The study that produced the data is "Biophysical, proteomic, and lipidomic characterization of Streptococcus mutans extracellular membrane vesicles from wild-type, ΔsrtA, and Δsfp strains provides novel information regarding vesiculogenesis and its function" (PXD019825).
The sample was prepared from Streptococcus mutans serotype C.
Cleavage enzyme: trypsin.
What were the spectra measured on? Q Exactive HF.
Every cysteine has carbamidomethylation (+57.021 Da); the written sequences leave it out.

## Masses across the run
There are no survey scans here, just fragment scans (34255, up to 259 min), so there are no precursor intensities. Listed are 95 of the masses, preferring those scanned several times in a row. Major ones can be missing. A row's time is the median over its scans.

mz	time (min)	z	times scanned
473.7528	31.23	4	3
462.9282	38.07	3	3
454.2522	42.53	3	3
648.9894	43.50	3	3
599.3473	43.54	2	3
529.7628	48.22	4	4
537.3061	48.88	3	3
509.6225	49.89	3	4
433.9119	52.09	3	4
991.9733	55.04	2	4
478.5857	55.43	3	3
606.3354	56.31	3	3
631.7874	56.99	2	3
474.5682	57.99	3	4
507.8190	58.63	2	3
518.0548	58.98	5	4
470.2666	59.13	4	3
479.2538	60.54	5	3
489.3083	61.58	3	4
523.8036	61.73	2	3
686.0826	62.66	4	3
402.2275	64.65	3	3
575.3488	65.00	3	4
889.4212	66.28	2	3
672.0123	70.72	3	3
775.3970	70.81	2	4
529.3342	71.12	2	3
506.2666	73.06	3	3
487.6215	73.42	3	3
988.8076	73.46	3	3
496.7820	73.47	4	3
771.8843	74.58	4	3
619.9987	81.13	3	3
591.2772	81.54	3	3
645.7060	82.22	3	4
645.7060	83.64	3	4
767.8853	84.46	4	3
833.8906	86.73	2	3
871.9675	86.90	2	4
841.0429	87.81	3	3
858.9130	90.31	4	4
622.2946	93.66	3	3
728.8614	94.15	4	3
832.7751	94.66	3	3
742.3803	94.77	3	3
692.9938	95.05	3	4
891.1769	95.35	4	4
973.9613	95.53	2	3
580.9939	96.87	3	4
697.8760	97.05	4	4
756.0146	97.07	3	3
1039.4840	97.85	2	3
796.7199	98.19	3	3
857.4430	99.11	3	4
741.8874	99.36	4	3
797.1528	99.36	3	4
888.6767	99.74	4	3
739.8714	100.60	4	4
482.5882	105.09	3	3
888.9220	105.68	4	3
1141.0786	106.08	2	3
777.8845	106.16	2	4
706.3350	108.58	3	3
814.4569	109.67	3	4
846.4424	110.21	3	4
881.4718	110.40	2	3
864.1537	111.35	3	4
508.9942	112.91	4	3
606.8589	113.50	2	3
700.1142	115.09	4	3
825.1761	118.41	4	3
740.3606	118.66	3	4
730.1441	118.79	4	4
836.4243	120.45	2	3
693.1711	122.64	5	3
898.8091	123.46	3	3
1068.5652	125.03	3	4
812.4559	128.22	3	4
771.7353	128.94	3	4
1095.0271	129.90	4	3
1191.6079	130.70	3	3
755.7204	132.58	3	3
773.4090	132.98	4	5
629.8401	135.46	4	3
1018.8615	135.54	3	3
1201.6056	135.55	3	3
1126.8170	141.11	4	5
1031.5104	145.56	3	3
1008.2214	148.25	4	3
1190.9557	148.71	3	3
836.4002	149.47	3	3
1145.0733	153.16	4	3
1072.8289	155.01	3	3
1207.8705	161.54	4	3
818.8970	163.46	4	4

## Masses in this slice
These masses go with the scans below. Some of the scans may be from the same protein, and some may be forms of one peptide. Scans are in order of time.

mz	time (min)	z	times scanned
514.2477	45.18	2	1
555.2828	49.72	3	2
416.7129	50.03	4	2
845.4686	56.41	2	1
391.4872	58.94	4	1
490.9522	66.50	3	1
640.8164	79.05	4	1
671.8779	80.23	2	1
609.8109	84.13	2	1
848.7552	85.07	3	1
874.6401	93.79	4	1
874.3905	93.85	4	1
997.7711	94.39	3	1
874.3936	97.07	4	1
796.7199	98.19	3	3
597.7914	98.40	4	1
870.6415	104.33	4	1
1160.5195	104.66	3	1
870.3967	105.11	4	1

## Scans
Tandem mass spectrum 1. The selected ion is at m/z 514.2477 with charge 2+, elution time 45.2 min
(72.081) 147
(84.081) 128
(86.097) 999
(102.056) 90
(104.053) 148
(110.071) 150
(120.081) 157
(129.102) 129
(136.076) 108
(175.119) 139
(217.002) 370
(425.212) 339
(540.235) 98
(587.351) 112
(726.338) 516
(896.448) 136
Ions assigned: 175.119 is y1 +R | 425.212 is y3 +YS | 540.235 is y4 +D | 726.338 is y6 +SV | 896.448 is y8 +GI | 72.081 is V immonium | 86.097 is L/I immonium | 104.053 is M immonium | 136.076 is Y immonium
What it could be:
  MGISVDYSR	99%
From: Valine--tRNA ligase (valS, Q8DSL1)

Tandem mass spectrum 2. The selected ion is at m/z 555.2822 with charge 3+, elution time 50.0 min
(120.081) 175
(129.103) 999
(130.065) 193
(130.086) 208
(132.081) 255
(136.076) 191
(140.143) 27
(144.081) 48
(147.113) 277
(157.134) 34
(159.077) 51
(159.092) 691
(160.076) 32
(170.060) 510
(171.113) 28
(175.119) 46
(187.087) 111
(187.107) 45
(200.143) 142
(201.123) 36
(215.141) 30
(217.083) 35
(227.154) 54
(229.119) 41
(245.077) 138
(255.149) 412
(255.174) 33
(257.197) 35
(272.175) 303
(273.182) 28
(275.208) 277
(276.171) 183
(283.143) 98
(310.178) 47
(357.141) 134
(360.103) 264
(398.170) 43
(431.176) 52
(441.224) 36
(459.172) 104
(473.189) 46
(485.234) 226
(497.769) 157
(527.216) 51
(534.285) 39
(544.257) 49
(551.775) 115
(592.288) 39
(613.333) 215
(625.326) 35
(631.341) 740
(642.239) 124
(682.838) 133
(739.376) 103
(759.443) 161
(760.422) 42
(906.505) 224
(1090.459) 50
Ions assigned: 147.113 is y1 +K | 275.208 is y2 +K | 534.285 is y5 +SGD | 631.341 is y6 +P | 759.443 is y7 +K | 906.505 is y8 +F | 625.326 is y11^2+ +EDV | 682.838 is y12^2+ +D | 739.376 is y13^2+ +L | 129.103 is y1-H2O | 130.086 is y1-NH3 | 257.197 is y2-H2O | 187.107 is y3-NH3^2+ | 613.333 is y6-H2O | 272.175 is a2 | 201.123 is int LD-CO | 217.083 is int DE-CO | 229.119 is int LD | 245.077 is int DE | 276.171 is int FK | 357.141 is int PSGD | 360.103 is int DED | 459.172 is int DEDV | 473.189 is int LDED | 485.234 is int PSGDK | 120.081 is F immonium | 159.092 is W immonium
What it could be:
  WLDEDVFKPSGDKK	99%
From: a variant or close relative of Valine--tRNA ligase (valS, Q8DSL1)

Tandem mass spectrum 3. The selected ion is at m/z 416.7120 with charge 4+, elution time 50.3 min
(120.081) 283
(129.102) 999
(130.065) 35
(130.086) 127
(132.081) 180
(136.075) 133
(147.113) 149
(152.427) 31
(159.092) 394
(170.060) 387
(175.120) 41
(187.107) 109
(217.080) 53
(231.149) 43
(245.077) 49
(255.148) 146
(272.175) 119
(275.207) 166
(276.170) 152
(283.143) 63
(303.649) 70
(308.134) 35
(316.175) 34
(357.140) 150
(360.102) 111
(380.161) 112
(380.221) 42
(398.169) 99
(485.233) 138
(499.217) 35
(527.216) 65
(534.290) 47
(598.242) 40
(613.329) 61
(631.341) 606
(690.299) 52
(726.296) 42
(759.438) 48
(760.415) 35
The same neutral mass as scan 2, at another charge and at about the same time. The peaks in common include that scan's y1, y2, y5, y6 and y7.
Ions assigned: 147.113 is y1 +K | 275.207 is y2 +K | 534.290 is y5 +SGD | 631.341 is y6 +P | 316.175 is y6^2+ | 759.438 is y7 +K | 380.221 is y7^2+ | 129.102 is y1-H2O | 130.086 is y1-NH3 | 187.107 is y3-NH3^2+ | 613.329 is y6-H2O | 272.175 is a2 | 357.140 is int PSGD | 360.102 is int DED | 485.233 is int PSGDK | 120.081 is F immonium | 159.092 is W immonium
What it could be:
  WLDEDVFKPSGDKK	90%
From: a variant or close relative of Valine--tRNA ligase (valS, Q8DSL1)

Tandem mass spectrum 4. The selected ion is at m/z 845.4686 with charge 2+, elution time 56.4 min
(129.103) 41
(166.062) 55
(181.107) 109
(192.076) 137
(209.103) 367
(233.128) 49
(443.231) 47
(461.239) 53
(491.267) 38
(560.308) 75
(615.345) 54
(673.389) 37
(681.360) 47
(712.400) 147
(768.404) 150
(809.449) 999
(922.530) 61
Ions assigned: 615.345 is y6 | 712.400 is y7 +P | 809.449 is y8 +P | 922.530 is y9 +I | 209.103 is b2 +AH | 768.404 is b7 | 129.103 is y1-H2O | 181.107 is a2 | 461.239 is int PYSI | 560.308 is int PYSIV | 673.389 is int PYSIVI
What it could be:
  AHPYSIVIPPPNVTGK	90%
From: a variant or close relative of Valine--tRNA ligase (valS, Q8DSL1)

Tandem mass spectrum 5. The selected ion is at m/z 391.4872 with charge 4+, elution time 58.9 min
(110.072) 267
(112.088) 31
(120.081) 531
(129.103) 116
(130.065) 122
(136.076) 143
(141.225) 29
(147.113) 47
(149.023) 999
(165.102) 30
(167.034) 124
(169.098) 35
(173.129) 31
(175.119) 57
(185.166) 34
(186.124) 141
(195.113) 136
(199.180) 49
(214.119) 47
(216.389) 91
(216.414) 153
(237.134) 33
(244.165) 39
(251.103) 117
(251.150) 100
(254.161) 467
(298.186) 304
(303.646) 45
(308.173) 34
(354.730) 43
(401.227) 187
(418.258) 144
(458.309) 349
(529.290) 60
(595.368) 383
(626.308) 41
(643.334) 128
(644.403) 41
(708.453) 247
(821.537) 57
Ions assigned: 175.119 is y1 +R | 458.309 is y4 +GLI | 595.368 is y5 +H | 298.186 is y5^2+ | 708.453 is y6 +I | 354.730 is y6^2+ | 821.537 is y7 +L | 254.161 is b2 +RP | 401.227 is b3 +F | 529.290 is b4 +Q | 643.334 is b5 +N | 237.134 is b2-NH3 | 626.308 is b5-NH3 | 186.124 is int NV-CO | 214.119 is int NV | 251.150 is int IH | 308.173 is int IHG | 110.072 is H immonium | 112.088 is R-NH3 immonium | 120.081 is F immonium
What it could be:
  RPFQNVLIHGLIR	99%
From: Valine--tRNA ligase (valS, Q8DSL1)

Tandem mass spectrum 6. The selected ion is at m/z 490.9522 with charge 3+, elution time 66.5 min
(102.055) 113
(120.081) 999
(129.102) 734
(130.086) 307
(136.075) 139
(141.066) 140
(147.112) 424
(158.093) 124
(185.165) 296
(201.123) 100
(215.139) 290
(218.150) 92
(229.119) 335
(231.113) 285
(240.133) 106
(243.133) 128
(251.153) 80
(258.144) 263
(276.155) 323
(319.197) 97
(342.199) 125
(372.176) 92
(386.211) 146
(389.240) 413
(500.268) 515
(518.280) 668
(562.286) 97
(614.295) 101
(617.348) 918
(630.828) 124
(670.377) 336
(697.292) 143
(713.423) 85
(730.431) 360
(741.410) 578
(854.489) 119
Ions assigned: 147.112 is y1 +K | 276.155 is y2 +E | 389.240 is y3 +I | 518.280 is y4 +E | 617.348 is y5 +V | 730.431 is y6 +L | 500.268 is b4 | 670.377 is b6 +IG | 741.410 is b7 +A | 854.489 is b8 +L | 129.102 is y1-H2O | 130.086 is y1-NH3 | 258.144 is y2-H2O | 201.123 is int VE-CO | 215.139 is int LE-CO | 229.119 is int VE | 243.133 is int LE | 342.199 is int LVE | 372.176 is int LEE | 102.055 is E immonium
What it could be:
  KLEEIGALVEIEK	99%
From: Valine--tRNA ligase (valS, Q8DSL1)

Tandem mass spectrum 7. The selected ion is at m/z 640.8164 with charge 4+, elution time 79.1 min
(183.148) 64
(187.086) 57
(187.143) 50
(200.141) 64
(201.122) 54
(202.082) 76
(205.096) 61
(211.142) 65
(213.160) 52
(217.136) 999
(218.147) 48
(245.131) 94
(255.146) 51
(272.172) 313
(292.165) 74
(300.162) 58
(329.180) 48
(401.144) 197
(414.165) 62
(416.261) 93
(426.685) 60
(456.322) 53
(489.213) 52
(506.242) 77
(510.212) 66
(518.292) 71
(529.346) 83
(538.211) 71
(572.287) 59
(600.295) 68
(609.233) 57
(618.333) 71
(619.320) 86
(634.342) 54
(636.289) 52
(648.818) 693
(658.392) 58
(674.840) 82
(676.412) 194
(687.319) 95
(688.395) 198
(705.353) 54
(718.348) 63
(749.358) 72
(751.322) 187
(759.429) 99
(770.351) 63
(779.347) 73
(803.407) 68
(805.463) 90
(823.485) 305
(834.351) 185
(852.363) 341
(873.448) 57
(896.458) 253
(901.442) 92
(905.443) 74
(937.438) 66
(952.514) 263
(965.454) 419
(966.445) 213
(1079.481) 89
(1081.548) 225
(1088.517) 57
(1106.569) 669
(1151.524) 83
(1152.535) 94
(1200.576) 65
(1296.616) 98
Ions assigned: 218.147 is y2 +AK | 518.292 is y5 +ATQ | 688.395 is y7 +GI | 759.429 is y8 +A | 600.295 is y12^2+ | 1296.616 is y13 +P | 648.818 is y13^2+ | 705.353 is y14^2+ +L | 489.213 is b4 | 636.289 is b5 +F | 751.322 is b6 +D | 852.363 is b7 +T | 426.685 is b7^2+ | 965.454 is b8 +L | 1151.524 is b9 +W | 201.122 is y2-NH3 | 329.180 is y3-NH3 | 896.458 is y17-H2O^2+ | 572.287 is b5-CH4SO | 687.319 is b6-CH4SO | 834.351 is b7-H2O | 901.442 is b8-CH4SO | 401.144 is int PGMD | 1152.535 is b9 M+1
What it could be:
  RM(ox)QGFDTLWLPGMDHAGIATQAK	99%
From: Valine--tRNA ligase (valS, Q8DSL1)

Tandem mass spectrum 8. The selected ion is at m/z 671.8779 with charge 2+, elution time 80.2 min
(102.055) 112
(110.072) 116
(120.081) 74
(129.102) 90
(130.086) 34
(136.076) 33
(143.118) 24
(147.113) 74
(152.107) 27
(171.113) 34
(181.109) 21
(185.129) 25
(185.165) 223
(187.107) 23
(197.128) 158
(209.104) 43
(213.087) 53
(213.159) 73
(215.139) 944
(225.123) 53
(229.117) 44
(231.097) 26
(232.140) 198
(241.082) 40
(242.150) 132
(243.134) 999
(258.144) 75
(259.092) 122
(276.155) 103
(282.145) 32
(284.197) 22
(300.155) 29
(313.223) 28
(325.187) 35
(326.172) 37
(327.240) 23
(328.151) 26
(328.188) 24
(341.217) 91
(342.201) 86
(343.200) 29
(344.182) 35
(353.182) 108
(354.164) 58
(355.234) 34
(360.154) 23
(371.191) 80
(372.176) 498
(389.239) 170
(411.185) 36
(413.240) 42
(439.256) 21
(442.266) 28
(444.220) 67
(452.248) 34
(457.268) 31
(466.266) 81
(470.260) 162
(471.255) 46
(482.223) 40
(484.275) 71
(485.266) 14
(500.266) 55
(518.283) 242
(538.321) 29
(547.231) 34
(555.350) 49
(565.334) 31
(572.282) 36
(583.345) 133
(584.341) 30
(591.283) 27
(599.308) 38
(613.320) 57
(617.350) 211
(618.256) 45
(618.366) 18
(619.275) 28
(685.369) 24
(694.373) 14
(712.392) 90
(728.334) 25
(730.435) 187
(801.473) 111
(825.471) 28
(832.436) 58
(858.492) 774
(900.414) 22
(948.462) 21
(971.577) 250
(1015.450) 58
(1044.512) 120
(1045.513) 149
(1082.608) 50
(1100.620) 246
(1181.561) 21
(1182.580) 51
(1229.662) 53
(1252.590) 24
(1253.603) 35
Compared with scan 6, the neutral mass is about 128.09 Da lighter. Shared peaks include scan 6's y1, y2, y3, y4, y5 and y6. Moved by the same mass: that scan's b4 to 372.176 (b3 here), b7 to 613.320 (b6 here).
Ions assigned: 147.113 is y1 +K | 276.155 is y2 +E | 389.239 is y3 +I | 518.283 is y4 +E | 617.350 is y5 +V | 730.435 is y6 +L | 801.473 is y7 +A | 858.492 is y8 +G | 971.577 is y9 +I | 1100.620 is y10 +E | 1229.662 is y11 +E | 243.134 is b2 +LE | 372.176 is b3 +E | 613.320 is b6 +IGA | 825.471 is b8 +LV | 129.102 is y1-H2O | 130.086 is y1-NH3 | 258.144 is y2-H2O | 1082.608 is y10-H2O | 225.123 is b2-H2O | 354.164 is b3-H2O | 215.139 is a2 | 344.182 is a3 | 143.118 is int IG-CO | 171.113 is int IG | 185.129 is int AL | 185.165 is int LV-CO | 213.159 is int LV | 229.117 is int VE | 231.097 is int EE-CO | 241.082 is int EE-H2O | 242.150 is int IGA | 259.092 is int EE | 282.145 is int EIG-H2O | 284.197 is int ALV | 300.155 is int EIG | 341.217 is int GALV | 342.201 is int LVE | 355.234 is int IGAL | 371.191 is int EIGA | 413.240 is int ALVE | 102.055 is E immonium
What it could be:
  LEEIGALVEIEK	99%
From: Valine--tRNA ligase (valS, Q8DSL1)

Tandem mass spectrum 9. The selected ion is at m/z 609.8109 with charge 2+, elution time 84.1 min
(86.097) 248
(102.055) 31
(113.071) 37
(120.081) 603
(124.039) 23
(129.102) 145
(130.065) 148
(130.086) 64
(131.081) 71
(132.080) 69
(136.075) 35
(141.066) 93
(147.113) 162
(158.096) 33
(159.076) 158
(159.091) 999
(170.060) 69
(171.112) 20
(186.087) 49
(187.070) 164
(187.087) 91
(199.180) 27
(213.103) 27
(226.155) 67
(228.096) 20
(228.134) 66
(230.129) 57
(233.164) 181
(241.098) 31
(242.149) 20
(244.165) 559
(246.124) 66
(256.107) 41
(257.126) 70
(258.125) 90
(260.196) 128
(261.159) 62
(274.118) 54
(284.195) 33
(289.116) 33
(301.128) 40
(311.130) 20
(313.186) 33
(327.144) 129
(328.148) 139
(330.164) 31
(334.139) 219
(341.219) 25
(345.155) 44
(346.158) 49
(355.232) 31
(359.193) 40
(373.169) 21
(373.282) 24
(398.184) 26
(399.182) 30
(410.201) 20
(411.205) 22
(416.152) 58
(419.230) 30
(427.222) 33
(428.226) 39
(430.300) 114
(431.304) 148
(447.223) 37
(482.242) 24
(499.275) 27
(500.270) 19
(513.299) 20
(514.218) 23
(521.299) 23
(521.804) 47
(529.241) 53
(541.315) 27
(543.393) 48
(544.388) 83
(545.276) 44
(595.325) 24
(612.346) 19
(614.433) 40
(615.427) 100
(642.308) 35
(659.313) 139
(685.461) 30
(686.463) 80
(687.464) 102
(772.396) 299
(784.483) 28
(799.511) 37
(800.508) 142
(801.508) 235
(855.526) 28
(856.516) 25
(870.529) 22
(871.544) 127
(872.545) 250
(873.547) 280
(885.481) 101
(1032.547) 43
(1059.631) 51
Ions assigned: 147.113 is y1 +K | 244.165 is y2 +P | 359.193 is y3 +D | 545.276 is y4 +W | 659.313 is y5 +N | 330.164 is y5^2+ | 772.396 is y6 +I | 885.481 is y7 +I | 1032.547 is y8 +F | 187.070 is b2 +GE | 334.139 is b3 +F | 447.223 is b4 +I | 129.102 is y1-H2O | 130.086 is y1-NH3 | 226.155 is y2-H2O | 159.076 is a2 | 419.230 is a4 | 228.134 is int IN | 233.164 is int FI-CO | 261.159 is int FI | 301.128 is int NW | 341.219 is int IIN | 416.152 is int NWD | 529.241 is int INWD | 86.097 is L/I immonium | 102.055 is E immonium | 120.081 is F immonium | 159.091 is W immonium
What it could be:
  GEFIINWDPK	99%
From: Valine--tRNA ligase (valS, Q8DSL1)

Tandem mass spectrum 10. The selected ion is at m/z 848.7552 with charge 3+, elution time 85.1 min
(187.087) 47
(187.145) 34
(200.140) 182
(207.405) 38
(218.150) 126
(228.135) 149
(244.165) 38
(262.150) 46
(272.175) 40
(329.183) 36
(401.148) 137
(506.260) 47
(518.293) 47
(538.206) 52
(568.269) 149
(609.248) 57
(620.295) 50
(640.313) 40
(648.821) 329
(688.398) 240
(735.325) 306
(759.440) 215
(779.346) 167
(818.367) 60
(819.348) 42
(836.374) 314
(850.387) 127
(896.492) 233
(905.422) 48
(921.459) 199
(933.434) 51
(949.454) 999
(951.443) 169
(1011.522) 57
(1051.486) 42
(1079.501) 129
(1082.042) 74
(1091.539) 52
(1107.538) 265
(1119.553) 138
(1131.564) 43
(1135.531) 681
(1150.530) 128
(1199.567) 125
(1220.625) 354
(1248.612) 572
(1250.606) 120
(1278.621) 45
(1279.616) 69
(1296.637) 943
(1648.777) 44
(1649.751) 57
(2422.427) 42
Against scan 7, the neutral mass is about 15.99 Da lighter. Shared peaks include scan 7's y2, y5, y7, y8, y13 and y13^2+. Shifted by that mass: that scan's b5 to 620.295, b6 to 735.325, b7 to 836.374, b8 to 949.454, b9 to 1135.531.
Ions assigned: 218.150 is y2 +AK | 518.293 is y5 +ATQ | 688.398 is y7 +GI | 759.440 is y8 +A | 896.492 is y9 +H | 1011.522 is y10 +D | 506.260 is y10^2+ | 1199.567 is y12 +GM | 1296.637 is y13 +P | 648.821 is y13^2+ | 620.295 is b5 | 735.325 is b6 +D | 836.374 is b7 +T | 949.454 is b8 +L | 1135.531 is b9 +W | 568.269 is b9^2+ | 1248.612 is b10 +L | 1648.777 is b14 | 200.140 is y2-H2O | 329.183 is y3-NH3 | 1278.621 is y13-H2O | 1279.616 is y13-NH3 | 640.313 is y13-NH3^2+ | 818.367 is b7-H2O | 819.348 is b7-NH3 | 921.459 is a8 | 1107.538 is a9 | 1220.625 is a10 | 401.148 is int PGMD | 538.206 is int PGMDH | 609.248 is int PGMDHA
What it could be:
  RMQGFDTLWLPGMDHAGIATQAK	99%
From: Valine--tRNA ligase (valS, Q8DSL1)

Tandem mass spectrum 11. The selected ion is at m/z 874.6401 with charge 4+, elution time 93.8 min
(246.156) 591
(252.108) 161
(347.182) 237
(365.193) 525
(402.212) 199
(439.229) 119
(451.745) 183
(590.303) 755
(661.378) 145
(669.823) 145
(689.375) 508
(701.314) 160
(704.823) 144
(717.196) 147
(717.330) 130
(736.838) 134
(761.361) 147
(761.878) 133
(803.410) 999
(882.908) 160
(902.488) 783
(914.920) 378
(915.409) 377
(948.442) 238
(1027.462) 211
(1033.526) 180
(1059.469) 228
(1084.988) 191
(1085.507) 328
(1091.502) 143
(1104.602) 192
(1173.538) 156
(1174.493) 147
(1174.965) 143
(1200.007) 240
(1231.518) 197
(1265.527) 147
Ions assigned: 246.156 is y2 +AR | 701.314 is y12^2+ | 736.838 is y13^2+ +A | 914.920 is y16^2+ +NEL | 1059.469 is y19^2+ +GTM | 1174.493 is y21^2+ +DD | 1231.518 is y22^2+ +N | 252.108 is b2 +HN | 365.193 is b3 +L | 590.303 is b5 +PQ | 689.375 is b6 +V | 803.410 is b7 +N | 402.212 is b7^2+ | 902.488 is b8 +V | 451.745 is b8^2+ | 1033.526 is b9 +M | 347.182 is b3-H2O | 661.378 is a6 | 439.229 is int PQVN
What it could be:
  HNLPQVNVMNDDGTMNELAGEFAGM(ox)DRFEAR via the M+1 peak	90%
From: Valine--tRNA ligase (valS, Q8DSL1)

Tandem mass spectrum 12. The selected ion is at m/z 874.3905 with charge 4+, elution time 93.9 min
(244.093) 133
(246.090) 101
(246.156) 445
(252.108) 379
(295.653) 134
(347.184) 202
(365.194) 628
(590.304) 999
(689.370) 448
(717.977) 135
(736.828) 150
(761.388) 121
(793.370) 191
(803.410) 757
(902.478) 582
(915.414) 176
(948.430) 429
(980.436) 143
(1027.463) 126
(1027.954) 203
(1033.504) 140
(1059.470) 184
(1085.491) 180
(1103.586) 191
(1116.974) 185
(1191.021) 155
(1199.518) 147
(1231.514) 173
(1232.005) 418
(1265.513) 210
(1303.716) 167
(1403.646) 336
Ions assigned: 246.156 is y2 +AR | 736.828 is y13^2+ | 793.370 is y14^2+ +L | 980.436 is y17^2+ +MNE | 1059.470 is y19^2+ +GT | 1116.974 is y20^2+ +D | 1231.514 is y22^2+ +ND | 252.108 is b2 +HN | 365.194 is b3 +L | 590.304 is b5 +PQ | 295.653 is b5^2+ | 689.370 is b6 +V | 803.410 is b7 +N | 902.478 is b8 +V | 1033.504 is b9 +M | 948.430 is y17-CH4SO^2+ | 1027.463 is y19-CH4SO^2+ | 1199.518 is y22-CH4SO^2+ | 347.184 is b3-H2O | 244.093 is int NE | 246.090 is int MN
What it could be:
  HNLPQVNVMNDDGTMNELAGEFAGM(ox)DRFEAR	90%
From: Valine--tRNA ligase (valS, Q8DSL1)

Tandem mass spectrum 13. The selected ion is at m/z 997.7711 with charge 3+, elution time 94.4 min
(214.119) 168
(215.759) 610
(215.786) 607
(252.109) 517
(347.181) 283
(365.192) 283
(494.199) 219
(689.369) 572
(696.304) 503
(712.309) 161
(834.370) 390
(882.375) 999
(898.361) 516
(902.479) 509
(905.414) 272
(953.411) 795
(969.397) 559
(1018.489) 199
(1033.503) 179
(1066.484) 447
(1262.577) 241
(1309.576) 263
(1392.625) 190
Against scan 12, the neutral mass is about 503.24 Da lighter. Recurring here: scan 12's b2, b3, b6, b8 and b9.
Ions assigned: 696.304 is y6 | 882.375 is y8 +GE | 953.411 is y9 +A | 1066.484 is y10 +L | 1309.576 is y12 +NE | 252.109 is b2 +HN | 365.192 is b3 +L | 689.369 is b6 +PQV | 902.479 is b8 +NV | 1033.503 is b9 +M | 1262.577 is b11 +ND | 347.181 is b3-H2O | 214.119 is int VN
What it could be:
  HNLPQVNVMNDDGTM(ox)NELAGEFAGMDR	85%
From: Valine--tRNA ligase (valS, Q8DSL1)

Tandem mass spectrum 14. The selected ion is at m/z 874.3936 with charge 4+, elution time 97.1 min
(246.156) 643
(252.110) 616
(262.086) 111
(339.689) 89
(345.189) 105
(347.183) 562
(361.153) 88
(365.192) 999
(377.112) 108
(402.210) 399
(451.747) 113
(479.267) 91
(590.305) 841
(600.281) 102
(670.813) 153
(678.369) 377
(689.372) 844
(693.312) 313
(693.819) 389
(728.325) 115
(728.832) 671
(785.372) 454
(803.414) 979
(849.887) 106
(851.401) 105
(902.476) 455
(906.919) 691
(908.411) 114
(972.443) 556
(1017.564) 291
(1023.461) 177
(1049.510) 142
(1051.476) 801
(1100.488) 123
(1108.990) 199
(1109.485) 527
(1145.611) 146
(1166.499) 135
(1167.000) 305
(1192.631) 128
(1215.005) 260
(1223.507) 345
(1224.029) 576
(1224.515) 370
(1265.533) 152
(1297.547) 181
Same precursor as scan 12, but 3 min later. A modification may sit on another residue here, which would move the fragments between the two sites. The peaks in common include that scan's b2, b3, b5, b6, b7, b8 and y2.
Ions assigned: 246.156 is y2 +AR | 678.369 is y5 +RFE | 339.689 is y5^2+ | 600.281 is y10^2+ | 693.312 is y12^2+ +GE | 728.832 is y13^2+ +A | 785.372 is y14^2+ +L | 849.887 is y15^2+ +E | 906.919 is y16^2+ +N | 972.443 is y17^2+ +M | 1051.476 is y19^2+ +GT | 1108.990 is y20^2+ +D | 1166.499 is y21^2+ +D | 1223.507 is y22^2+ +N | 252.110 is b2 +HN | 365.192 is b3 +L | 590.305 is b5 +PQ | 689.372 is b6 +V | 345.189 is b6^2+ | 803.414 is b7 +N | 402.210 is b7^2+ | 902.476 is b8 +V | 451.747 is b8^2+ | 1049.510 is b9 +M(ox) | 1100.488 is y20-NH3^2+ | 1215.005 is y22-NH3^2+ | 347.183 is b3-H2O | 262.086 is int M(ox)N | 361.153 is int NVM(ox) | 377.112 is int M(ox)ND | 693.819 is y12^2+ M+1 | 1167.000 is y21^2+ M+1
What it could be:
  HNLPQVNVM(ox)NDDGTMNELAGEFAGMDRFEAR	99%
From: Valine--tRNA ligase (valS, Q8DSL1)

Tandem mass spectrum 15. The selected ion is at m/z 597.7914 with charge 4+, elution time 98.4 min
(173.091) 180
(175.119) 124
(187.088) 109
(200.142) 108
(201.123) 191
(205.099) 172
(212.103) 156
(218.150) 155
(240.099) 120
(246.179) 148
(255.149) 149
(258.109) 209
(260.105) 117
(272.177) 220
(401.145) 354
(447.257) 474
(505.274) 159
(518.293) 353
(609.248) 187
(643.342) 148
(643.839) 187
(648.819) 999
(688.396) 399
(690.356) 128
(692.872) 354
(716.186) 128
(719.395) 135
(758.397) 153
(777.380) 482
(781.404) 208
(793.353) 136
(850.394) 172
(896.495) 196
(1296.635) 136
Against scan 10, the neutral mass is about 156.11 Da lighter. Recurring here: scan 10's y2, y5, y7, y9, y13 and y13^2+. Moved by the same mass: that scan's b8 to 793.353 (b7 here).
Ions assigned: 218.150 is y2 +AK | 447.257 is y4 +TQ | 518.293 is y5 +A | 688.396 is y7 +GI | 896.495 is y9 +HA | 1296.635 is y13 | 648.819 is y13^2+ | 260.105 is b2 +MQ | 793.353 is b7 | 201.123 is y2-NH3 | 173.091 is int AT | 401.145 is int PGMD | 609.248 is int PGMDHA
What it could be:
  MQGFDTLWLPGMDHAGIATQAK	90%
From: Valine--tRNA ligase (valS, Q8DSL1)

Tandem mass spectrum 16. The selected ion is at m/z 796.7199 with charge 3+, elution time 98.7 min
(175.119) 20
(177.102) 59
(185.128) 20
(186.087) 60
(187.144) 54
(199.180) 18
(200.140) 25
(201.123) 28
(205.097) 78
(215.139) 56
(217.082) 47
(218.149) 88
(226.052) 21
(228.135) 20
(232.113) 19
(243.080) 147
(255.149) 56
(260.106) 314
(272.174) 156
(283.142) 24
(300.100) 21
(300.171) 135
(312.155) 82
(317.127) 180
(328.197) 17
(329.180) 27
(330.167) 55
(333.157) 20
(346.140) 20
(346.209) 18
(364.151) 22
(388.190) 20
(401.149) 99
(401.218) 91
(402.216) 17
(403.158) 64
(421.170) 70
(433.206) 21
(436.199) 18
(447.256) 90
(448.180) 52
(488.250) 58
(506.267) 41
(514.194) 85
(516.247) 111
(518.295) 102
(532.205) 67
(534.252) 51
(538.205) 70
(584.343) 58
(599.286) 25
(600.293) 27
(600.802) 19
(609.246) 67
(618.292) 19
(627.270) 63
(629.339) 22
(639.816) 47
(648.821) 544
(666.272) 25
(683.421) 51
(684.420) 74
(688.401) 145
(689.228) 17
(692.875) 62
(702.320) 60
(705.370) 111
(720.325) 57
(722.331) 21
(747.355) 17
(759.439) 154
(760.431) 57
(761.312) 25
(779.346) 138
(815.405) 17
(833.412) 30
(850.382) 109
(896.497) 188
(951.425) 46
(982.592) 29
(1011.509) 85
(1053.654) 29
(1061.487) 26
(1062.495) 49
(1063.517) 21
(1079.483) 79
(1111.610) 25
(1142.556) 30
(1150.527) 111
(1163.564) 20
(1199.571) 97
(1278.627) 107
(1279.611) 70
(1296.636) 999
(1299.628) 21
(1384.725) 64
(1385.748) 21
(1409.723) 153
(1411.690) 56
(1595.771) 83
The same neutral mass as scan 15, at another charge and at about the same time. Shared peaks include scan 15's b2, y2, y4, y5, y7, y9, y13 and y13^2+.
Ions assigned: 218.149 is y2 +AK | 346.209 is y3 +Q | 447.256 is y4 +T | 518.295 is y5 +A | 688.401 is y7 +GI | 759.439 is y8 +A | 896.497 is y9 +H | 1011.509 is y10 +D | 506.267 is y10^2+ | 1142.556 is y11 +M | 1199.571 is y12 +G | 600.293 is y12^2+ | 1296.636 is y13 +P | 648.821 is y13^2+ | 1409.723 is y14 +L | 705.370 is y14^2+ | 1595.771 is y15 +W | 260.106 is b2 +MQ | 317.127 is b3 +G | 200.140 is y2-H2O | 201.123 is y2-NH3 | 328.197 is y3-H2O | 329.180 is y3-NH3 | 1278.627 is y13-H2O | 1279.611 is y13-NH3 | 639.816 is y13-H2O^2+ | 243.080 is b2-NH3 | 300.100 is b3-NH3 | 232.113 is a2 | 177.102 is int GF-CO | 185.128 is int IA | 186.087 is int QG | 187.144 is int TL-CO | 205.097 is int GF | 215.139 is int TL | 217.082 is int DT | 272.174 is int LW-CO | 300.171 is int LW | 312.155 is int DTL-H2O | 330.167 is int DTL | 333.157 is int QGF | 346.140 is int FDT-H2O | 364.151 is int FDT | 401.149 is int PGMD | 401.218 is int TLW | 421.170 is int GFDT | 448.180 is int QGFD | 516.247 is int DTLW | 538.205 is int PGMDH | 609.246 is int PGMDHA
What it could be:
  MQGFDTLWLPGMDHAGIATQAK	99%
From: Valine--tRNA ligase (valS, Q8DSL1)

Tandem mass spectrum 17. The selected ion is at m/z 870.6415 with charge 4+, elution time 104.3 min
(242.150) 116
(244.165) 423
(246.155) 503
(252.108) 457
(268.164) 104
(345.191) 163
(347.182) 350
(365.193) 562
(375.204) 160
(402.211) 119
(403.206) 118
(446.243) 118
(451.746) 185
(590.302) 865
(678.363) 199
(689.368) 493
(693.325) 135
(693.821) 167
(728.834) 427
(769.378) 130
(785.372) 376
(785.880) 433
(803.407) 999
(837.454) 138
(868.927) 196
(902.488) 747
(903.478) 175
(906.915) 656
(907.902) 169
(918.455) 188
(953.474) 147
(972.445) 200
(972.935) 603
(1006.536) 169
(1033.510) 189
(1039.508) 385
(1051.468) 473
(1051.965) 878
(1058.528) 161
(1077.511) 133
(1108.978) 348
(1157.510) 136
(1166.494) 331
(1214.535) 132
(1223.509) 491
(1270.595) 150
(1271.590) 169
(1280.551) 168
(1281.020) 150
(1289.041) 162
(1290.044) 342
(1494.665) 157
Ions assigned: 246.155 is y2 +AR | 375.204 is y3 +E | 678.363 is y5 +RF | 693.325 is y12^2+ | 728.834 is y13^2+ +A | 785.372 is y14^2+ +L | 906.915 is y16^2+ +NE | 972.445 is y17^2+ +M | 1051.468 is y19^2+ +GT | 1108.978 is y20^2+ +D | 1166.494 is y21^2+ +D | 1223.509 is y22^2+ +N | 1289.041 is y23^2+ +M | 252.108 is b2 +HN | 365.193 is b3 +L | 590.302 is b5 +PQ | 689.368 is b6 +V | 345.191 is b6^2+ | 803.407 is b7 +N | 402.211 is b7^2+ | 902.488 is b8 +V | 451.746 is b8^2+ | 1033.510 is b9 +M | 1157.510 is y21-H2O^2+ | 1214.535 is y22-H2O^2+ | 1280.551 is y23-NH3^2+ | 347.182 is b3-H2O | 242.150 is int LAG | 693.821 is y12^2+ M+1 | 785.880 is y14^2+ M+1 | 1051.965 is y19^2+ M+1
What it could be:
  HNLPQVNVMNDDGTMNELAGEFAGMDRFEAR via the M+1 peak	90%
From: Valine--tRNA ligase (valS, Q8DSL1)

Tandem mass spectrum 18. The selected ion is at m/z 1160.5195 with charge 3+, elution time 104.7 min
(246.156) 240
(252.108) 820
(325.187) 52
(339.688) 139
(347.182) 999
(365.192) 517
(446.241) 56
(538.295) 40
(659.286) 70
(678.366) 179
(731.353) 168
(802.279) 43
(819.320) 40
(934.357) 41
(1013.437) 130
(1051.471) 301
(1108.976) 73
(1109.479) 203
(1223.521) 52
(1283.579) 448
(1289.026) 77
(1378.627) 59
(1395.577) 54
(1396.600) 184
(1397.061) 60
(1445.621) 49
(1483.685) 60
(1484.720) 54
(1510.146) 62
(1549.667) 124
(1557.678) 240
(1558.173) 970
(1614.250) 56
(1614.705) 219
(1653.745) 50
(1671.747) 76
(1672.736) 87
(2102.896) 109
Ions assigned: 246.156 is y2 +AR | 678.366 is y5 +RFE | 339.688 is y5^2+ | 1051.471 is y19^2+ | 1108.976 is y20^2+ +D | 1223.521 is y22^2+ +ND | 1289.026 is y23^2+ +M | 1395.577 is y25^2+ +NV | 1557.678 is y28^2+ +PQV | 1614.250 is y29^2+ +L | 252.108 is b2 +HN | 365.192 is b3 +L | 347.182 is b3-H2O | 325.187 is int NLP | 538.295 is int PQVNV | 1109.479 is y20^2+ M+1 | 1558.173 is y28^2+ M+1
What it could be:
  HNLPQVNVMNDDGTMNELAGEFAGMDRFEAR via the M+1 peak	85%
From: Valine--tRNA ligase (valS, Q8DSL1)

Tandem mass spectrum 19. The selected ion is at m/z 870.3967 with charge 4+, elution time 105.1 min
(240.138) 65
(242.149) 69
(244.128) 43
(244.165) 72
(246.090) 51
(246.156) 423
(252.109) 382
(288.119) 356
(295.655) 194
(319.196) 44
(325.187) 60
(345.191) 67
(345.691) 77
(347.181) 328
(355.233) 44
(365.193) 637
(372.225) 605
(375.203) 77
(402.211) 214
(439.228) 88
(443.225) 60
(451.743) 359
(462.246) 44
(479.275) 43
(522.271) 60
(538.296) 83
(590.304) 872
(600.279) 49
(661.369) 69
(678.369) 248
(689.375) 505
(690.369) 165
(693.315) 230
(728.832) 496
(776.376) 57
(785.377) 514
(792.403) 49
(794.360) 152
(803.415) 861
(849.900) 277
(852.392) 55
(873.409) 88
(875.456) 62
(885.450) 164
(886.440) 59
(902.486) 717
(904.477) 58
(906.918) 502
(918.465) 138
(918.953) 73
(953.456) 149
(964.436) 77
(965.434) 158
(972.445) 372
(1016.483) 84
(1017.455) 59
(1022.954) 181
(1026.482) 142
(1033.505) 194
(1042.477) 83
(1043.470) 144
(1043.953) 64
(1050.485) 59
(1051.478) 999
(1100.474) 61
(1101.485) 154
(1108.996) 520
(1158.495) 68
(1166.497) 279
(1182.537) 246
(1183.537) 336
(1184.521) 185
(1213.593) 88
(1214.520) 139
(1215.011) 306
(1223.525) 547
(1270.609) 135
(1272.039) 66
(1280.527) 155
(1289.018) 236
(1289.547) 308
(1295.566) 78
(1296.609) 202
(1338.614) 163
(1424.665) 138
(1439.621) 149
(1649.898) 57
Relative to scan 12, the neutral mass is about 15.98 Da lighter. Recurring here: that scan's b3, b5, b5^2+, b6, b7, b8, b9 and y2. Moved by the same mass, divided by the ion's charge: that scan's y13^2+ to 728.832, y14^2+ to 785.377, y17^2+ to 972.445, y19^2+ to 1051.478, y20^2+ to 1108.996.
Ions assigned: 246.156 is y2 +AR | 375.203 is y3 +E | 522.271 is y4 +F | 678.369 is y5 +R | 600.279 is y10^2+ | 693.315 is y12^2+ +GE | 728.832 is y13^2+ +A | 785.377 is y14^2+ +L | 849.900 is y15^2+ +E | 906.918 is y16^2+ +N | 972.445 is y17^2+ +M | 1022.954 is y18^2+ +T | 1051.478 is y19^2+ +G | 1108.996 is y20^2+ +D | 1166.497 is y21^2+ +D | 1223.525 is y22^2+ +N | 252.109 is b2 +HN | 365.193 is b3 +L | 462.246 is b4 +P | 590.304 is b5 +Q | 295.655 is b5^2+ | 689.375 is b6 +V | 345.191 is b6^2+ | 803.415 is b7 +N | 402.211 is b7^2+ | 902.486 is b8 +V | 451.743 is b8^2+ | 1033.505 is b9 +M | 776.376 is y6-NH3 | 964.436 is y8-NH3 | 1182.537 is y10-NH3 | 1439.621 is y13-NH3 | 1042.477 is y19-H2O^2+ | 1100.474 is y20-NH3^2+ | 1214.520 is y22-H2O^2+ | 1215.011 is y22-NH3^2+ | 1280.527 is y23-NH3^2+ | 347.181 is b3-H2O | 885.450 is b8-NH3 | 443.225 is b8-NH3^2+ | 1016.483 is b9-NH3 | 242.149 is int LAG | 246.090 is int MN | 325.187 is int NLP | 439.228 is int PQVN | 538.296 is int PQVNV | 1183.537 is y10-NH3 M+1
What it could be:
  HNLPQVNVMNDDGTMNELAGEFAGMDRFEAR	99%
From: Valine--tRNA ligase (valS, Q8DSL1)

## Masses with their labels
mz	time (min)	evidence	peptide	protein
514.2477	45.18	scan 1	MGISVDYSR	valS
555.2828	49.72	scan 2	WLDEDVFKPSGDKK	a variant or close relative of valS
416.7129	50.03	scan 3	WLDEDVFKPSGDKK	a variant or close relative of valS
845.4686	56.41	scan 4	AHPYSIVIPPPNVTGK	a variant or close relative of valS
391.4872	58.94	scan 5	RPFQNVLIHGLIR	valS
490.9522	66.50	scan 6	KLEEIGALVEIEK	valS
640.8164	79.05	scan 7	RM(ox)QGFDTLWLPGMDHAGIATQAK	valS
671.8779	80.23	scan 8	LEEIGALVEIEK	valS
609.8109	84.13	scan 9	GEFIINWDPK	valS
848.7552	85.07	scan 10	RMQGFDTLWLPGMDHAGIATQAK	valS
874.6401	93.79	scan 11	HNLPQVNVMNDDGTMNELAGEFAGM(ox)DRFEAR via the M+1 peak	valS
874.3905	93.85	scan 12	HNLPQVNVMNDDGTMNELAGEFAGM(ox)DRFEAR	valS
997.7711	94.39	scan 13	HNLPQVNVMNDDGTM(ox)NELAGEFAGMDR	valS
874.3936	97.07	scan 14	HNLPQVNVM(ox)NDDGTMNELAGEFAGMDRFEAR	valS
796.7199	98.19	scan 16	MQGFDTLWLPGMDHAGIATQAK	valS
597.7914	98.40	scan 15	MQGFDTLWLPGMDHAGIATQAK	valS
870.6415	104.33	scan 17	HNLPQVNVMNDDGTMNELAGEFAGMDRFEAR via the M+1 peak	valS
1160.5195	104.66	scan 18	HNLPQVNVMNDDGTMNELAGEFAGMDRFEAR via the M+1 peak	valS
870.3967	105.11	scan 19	HNLPQVNVMNDDGTMNELAGEFAGMDRFEAR	valS

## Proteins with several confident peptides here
- Scans 1, 2, 3, 4, 5, 6, 7, 8, 9, 10, 11, 12, 13, 14, 15, 16, 17, 18 and 19: 11 peptides of Valine--tRNA ligase (valS, Q8DSL1) or of its close relatives.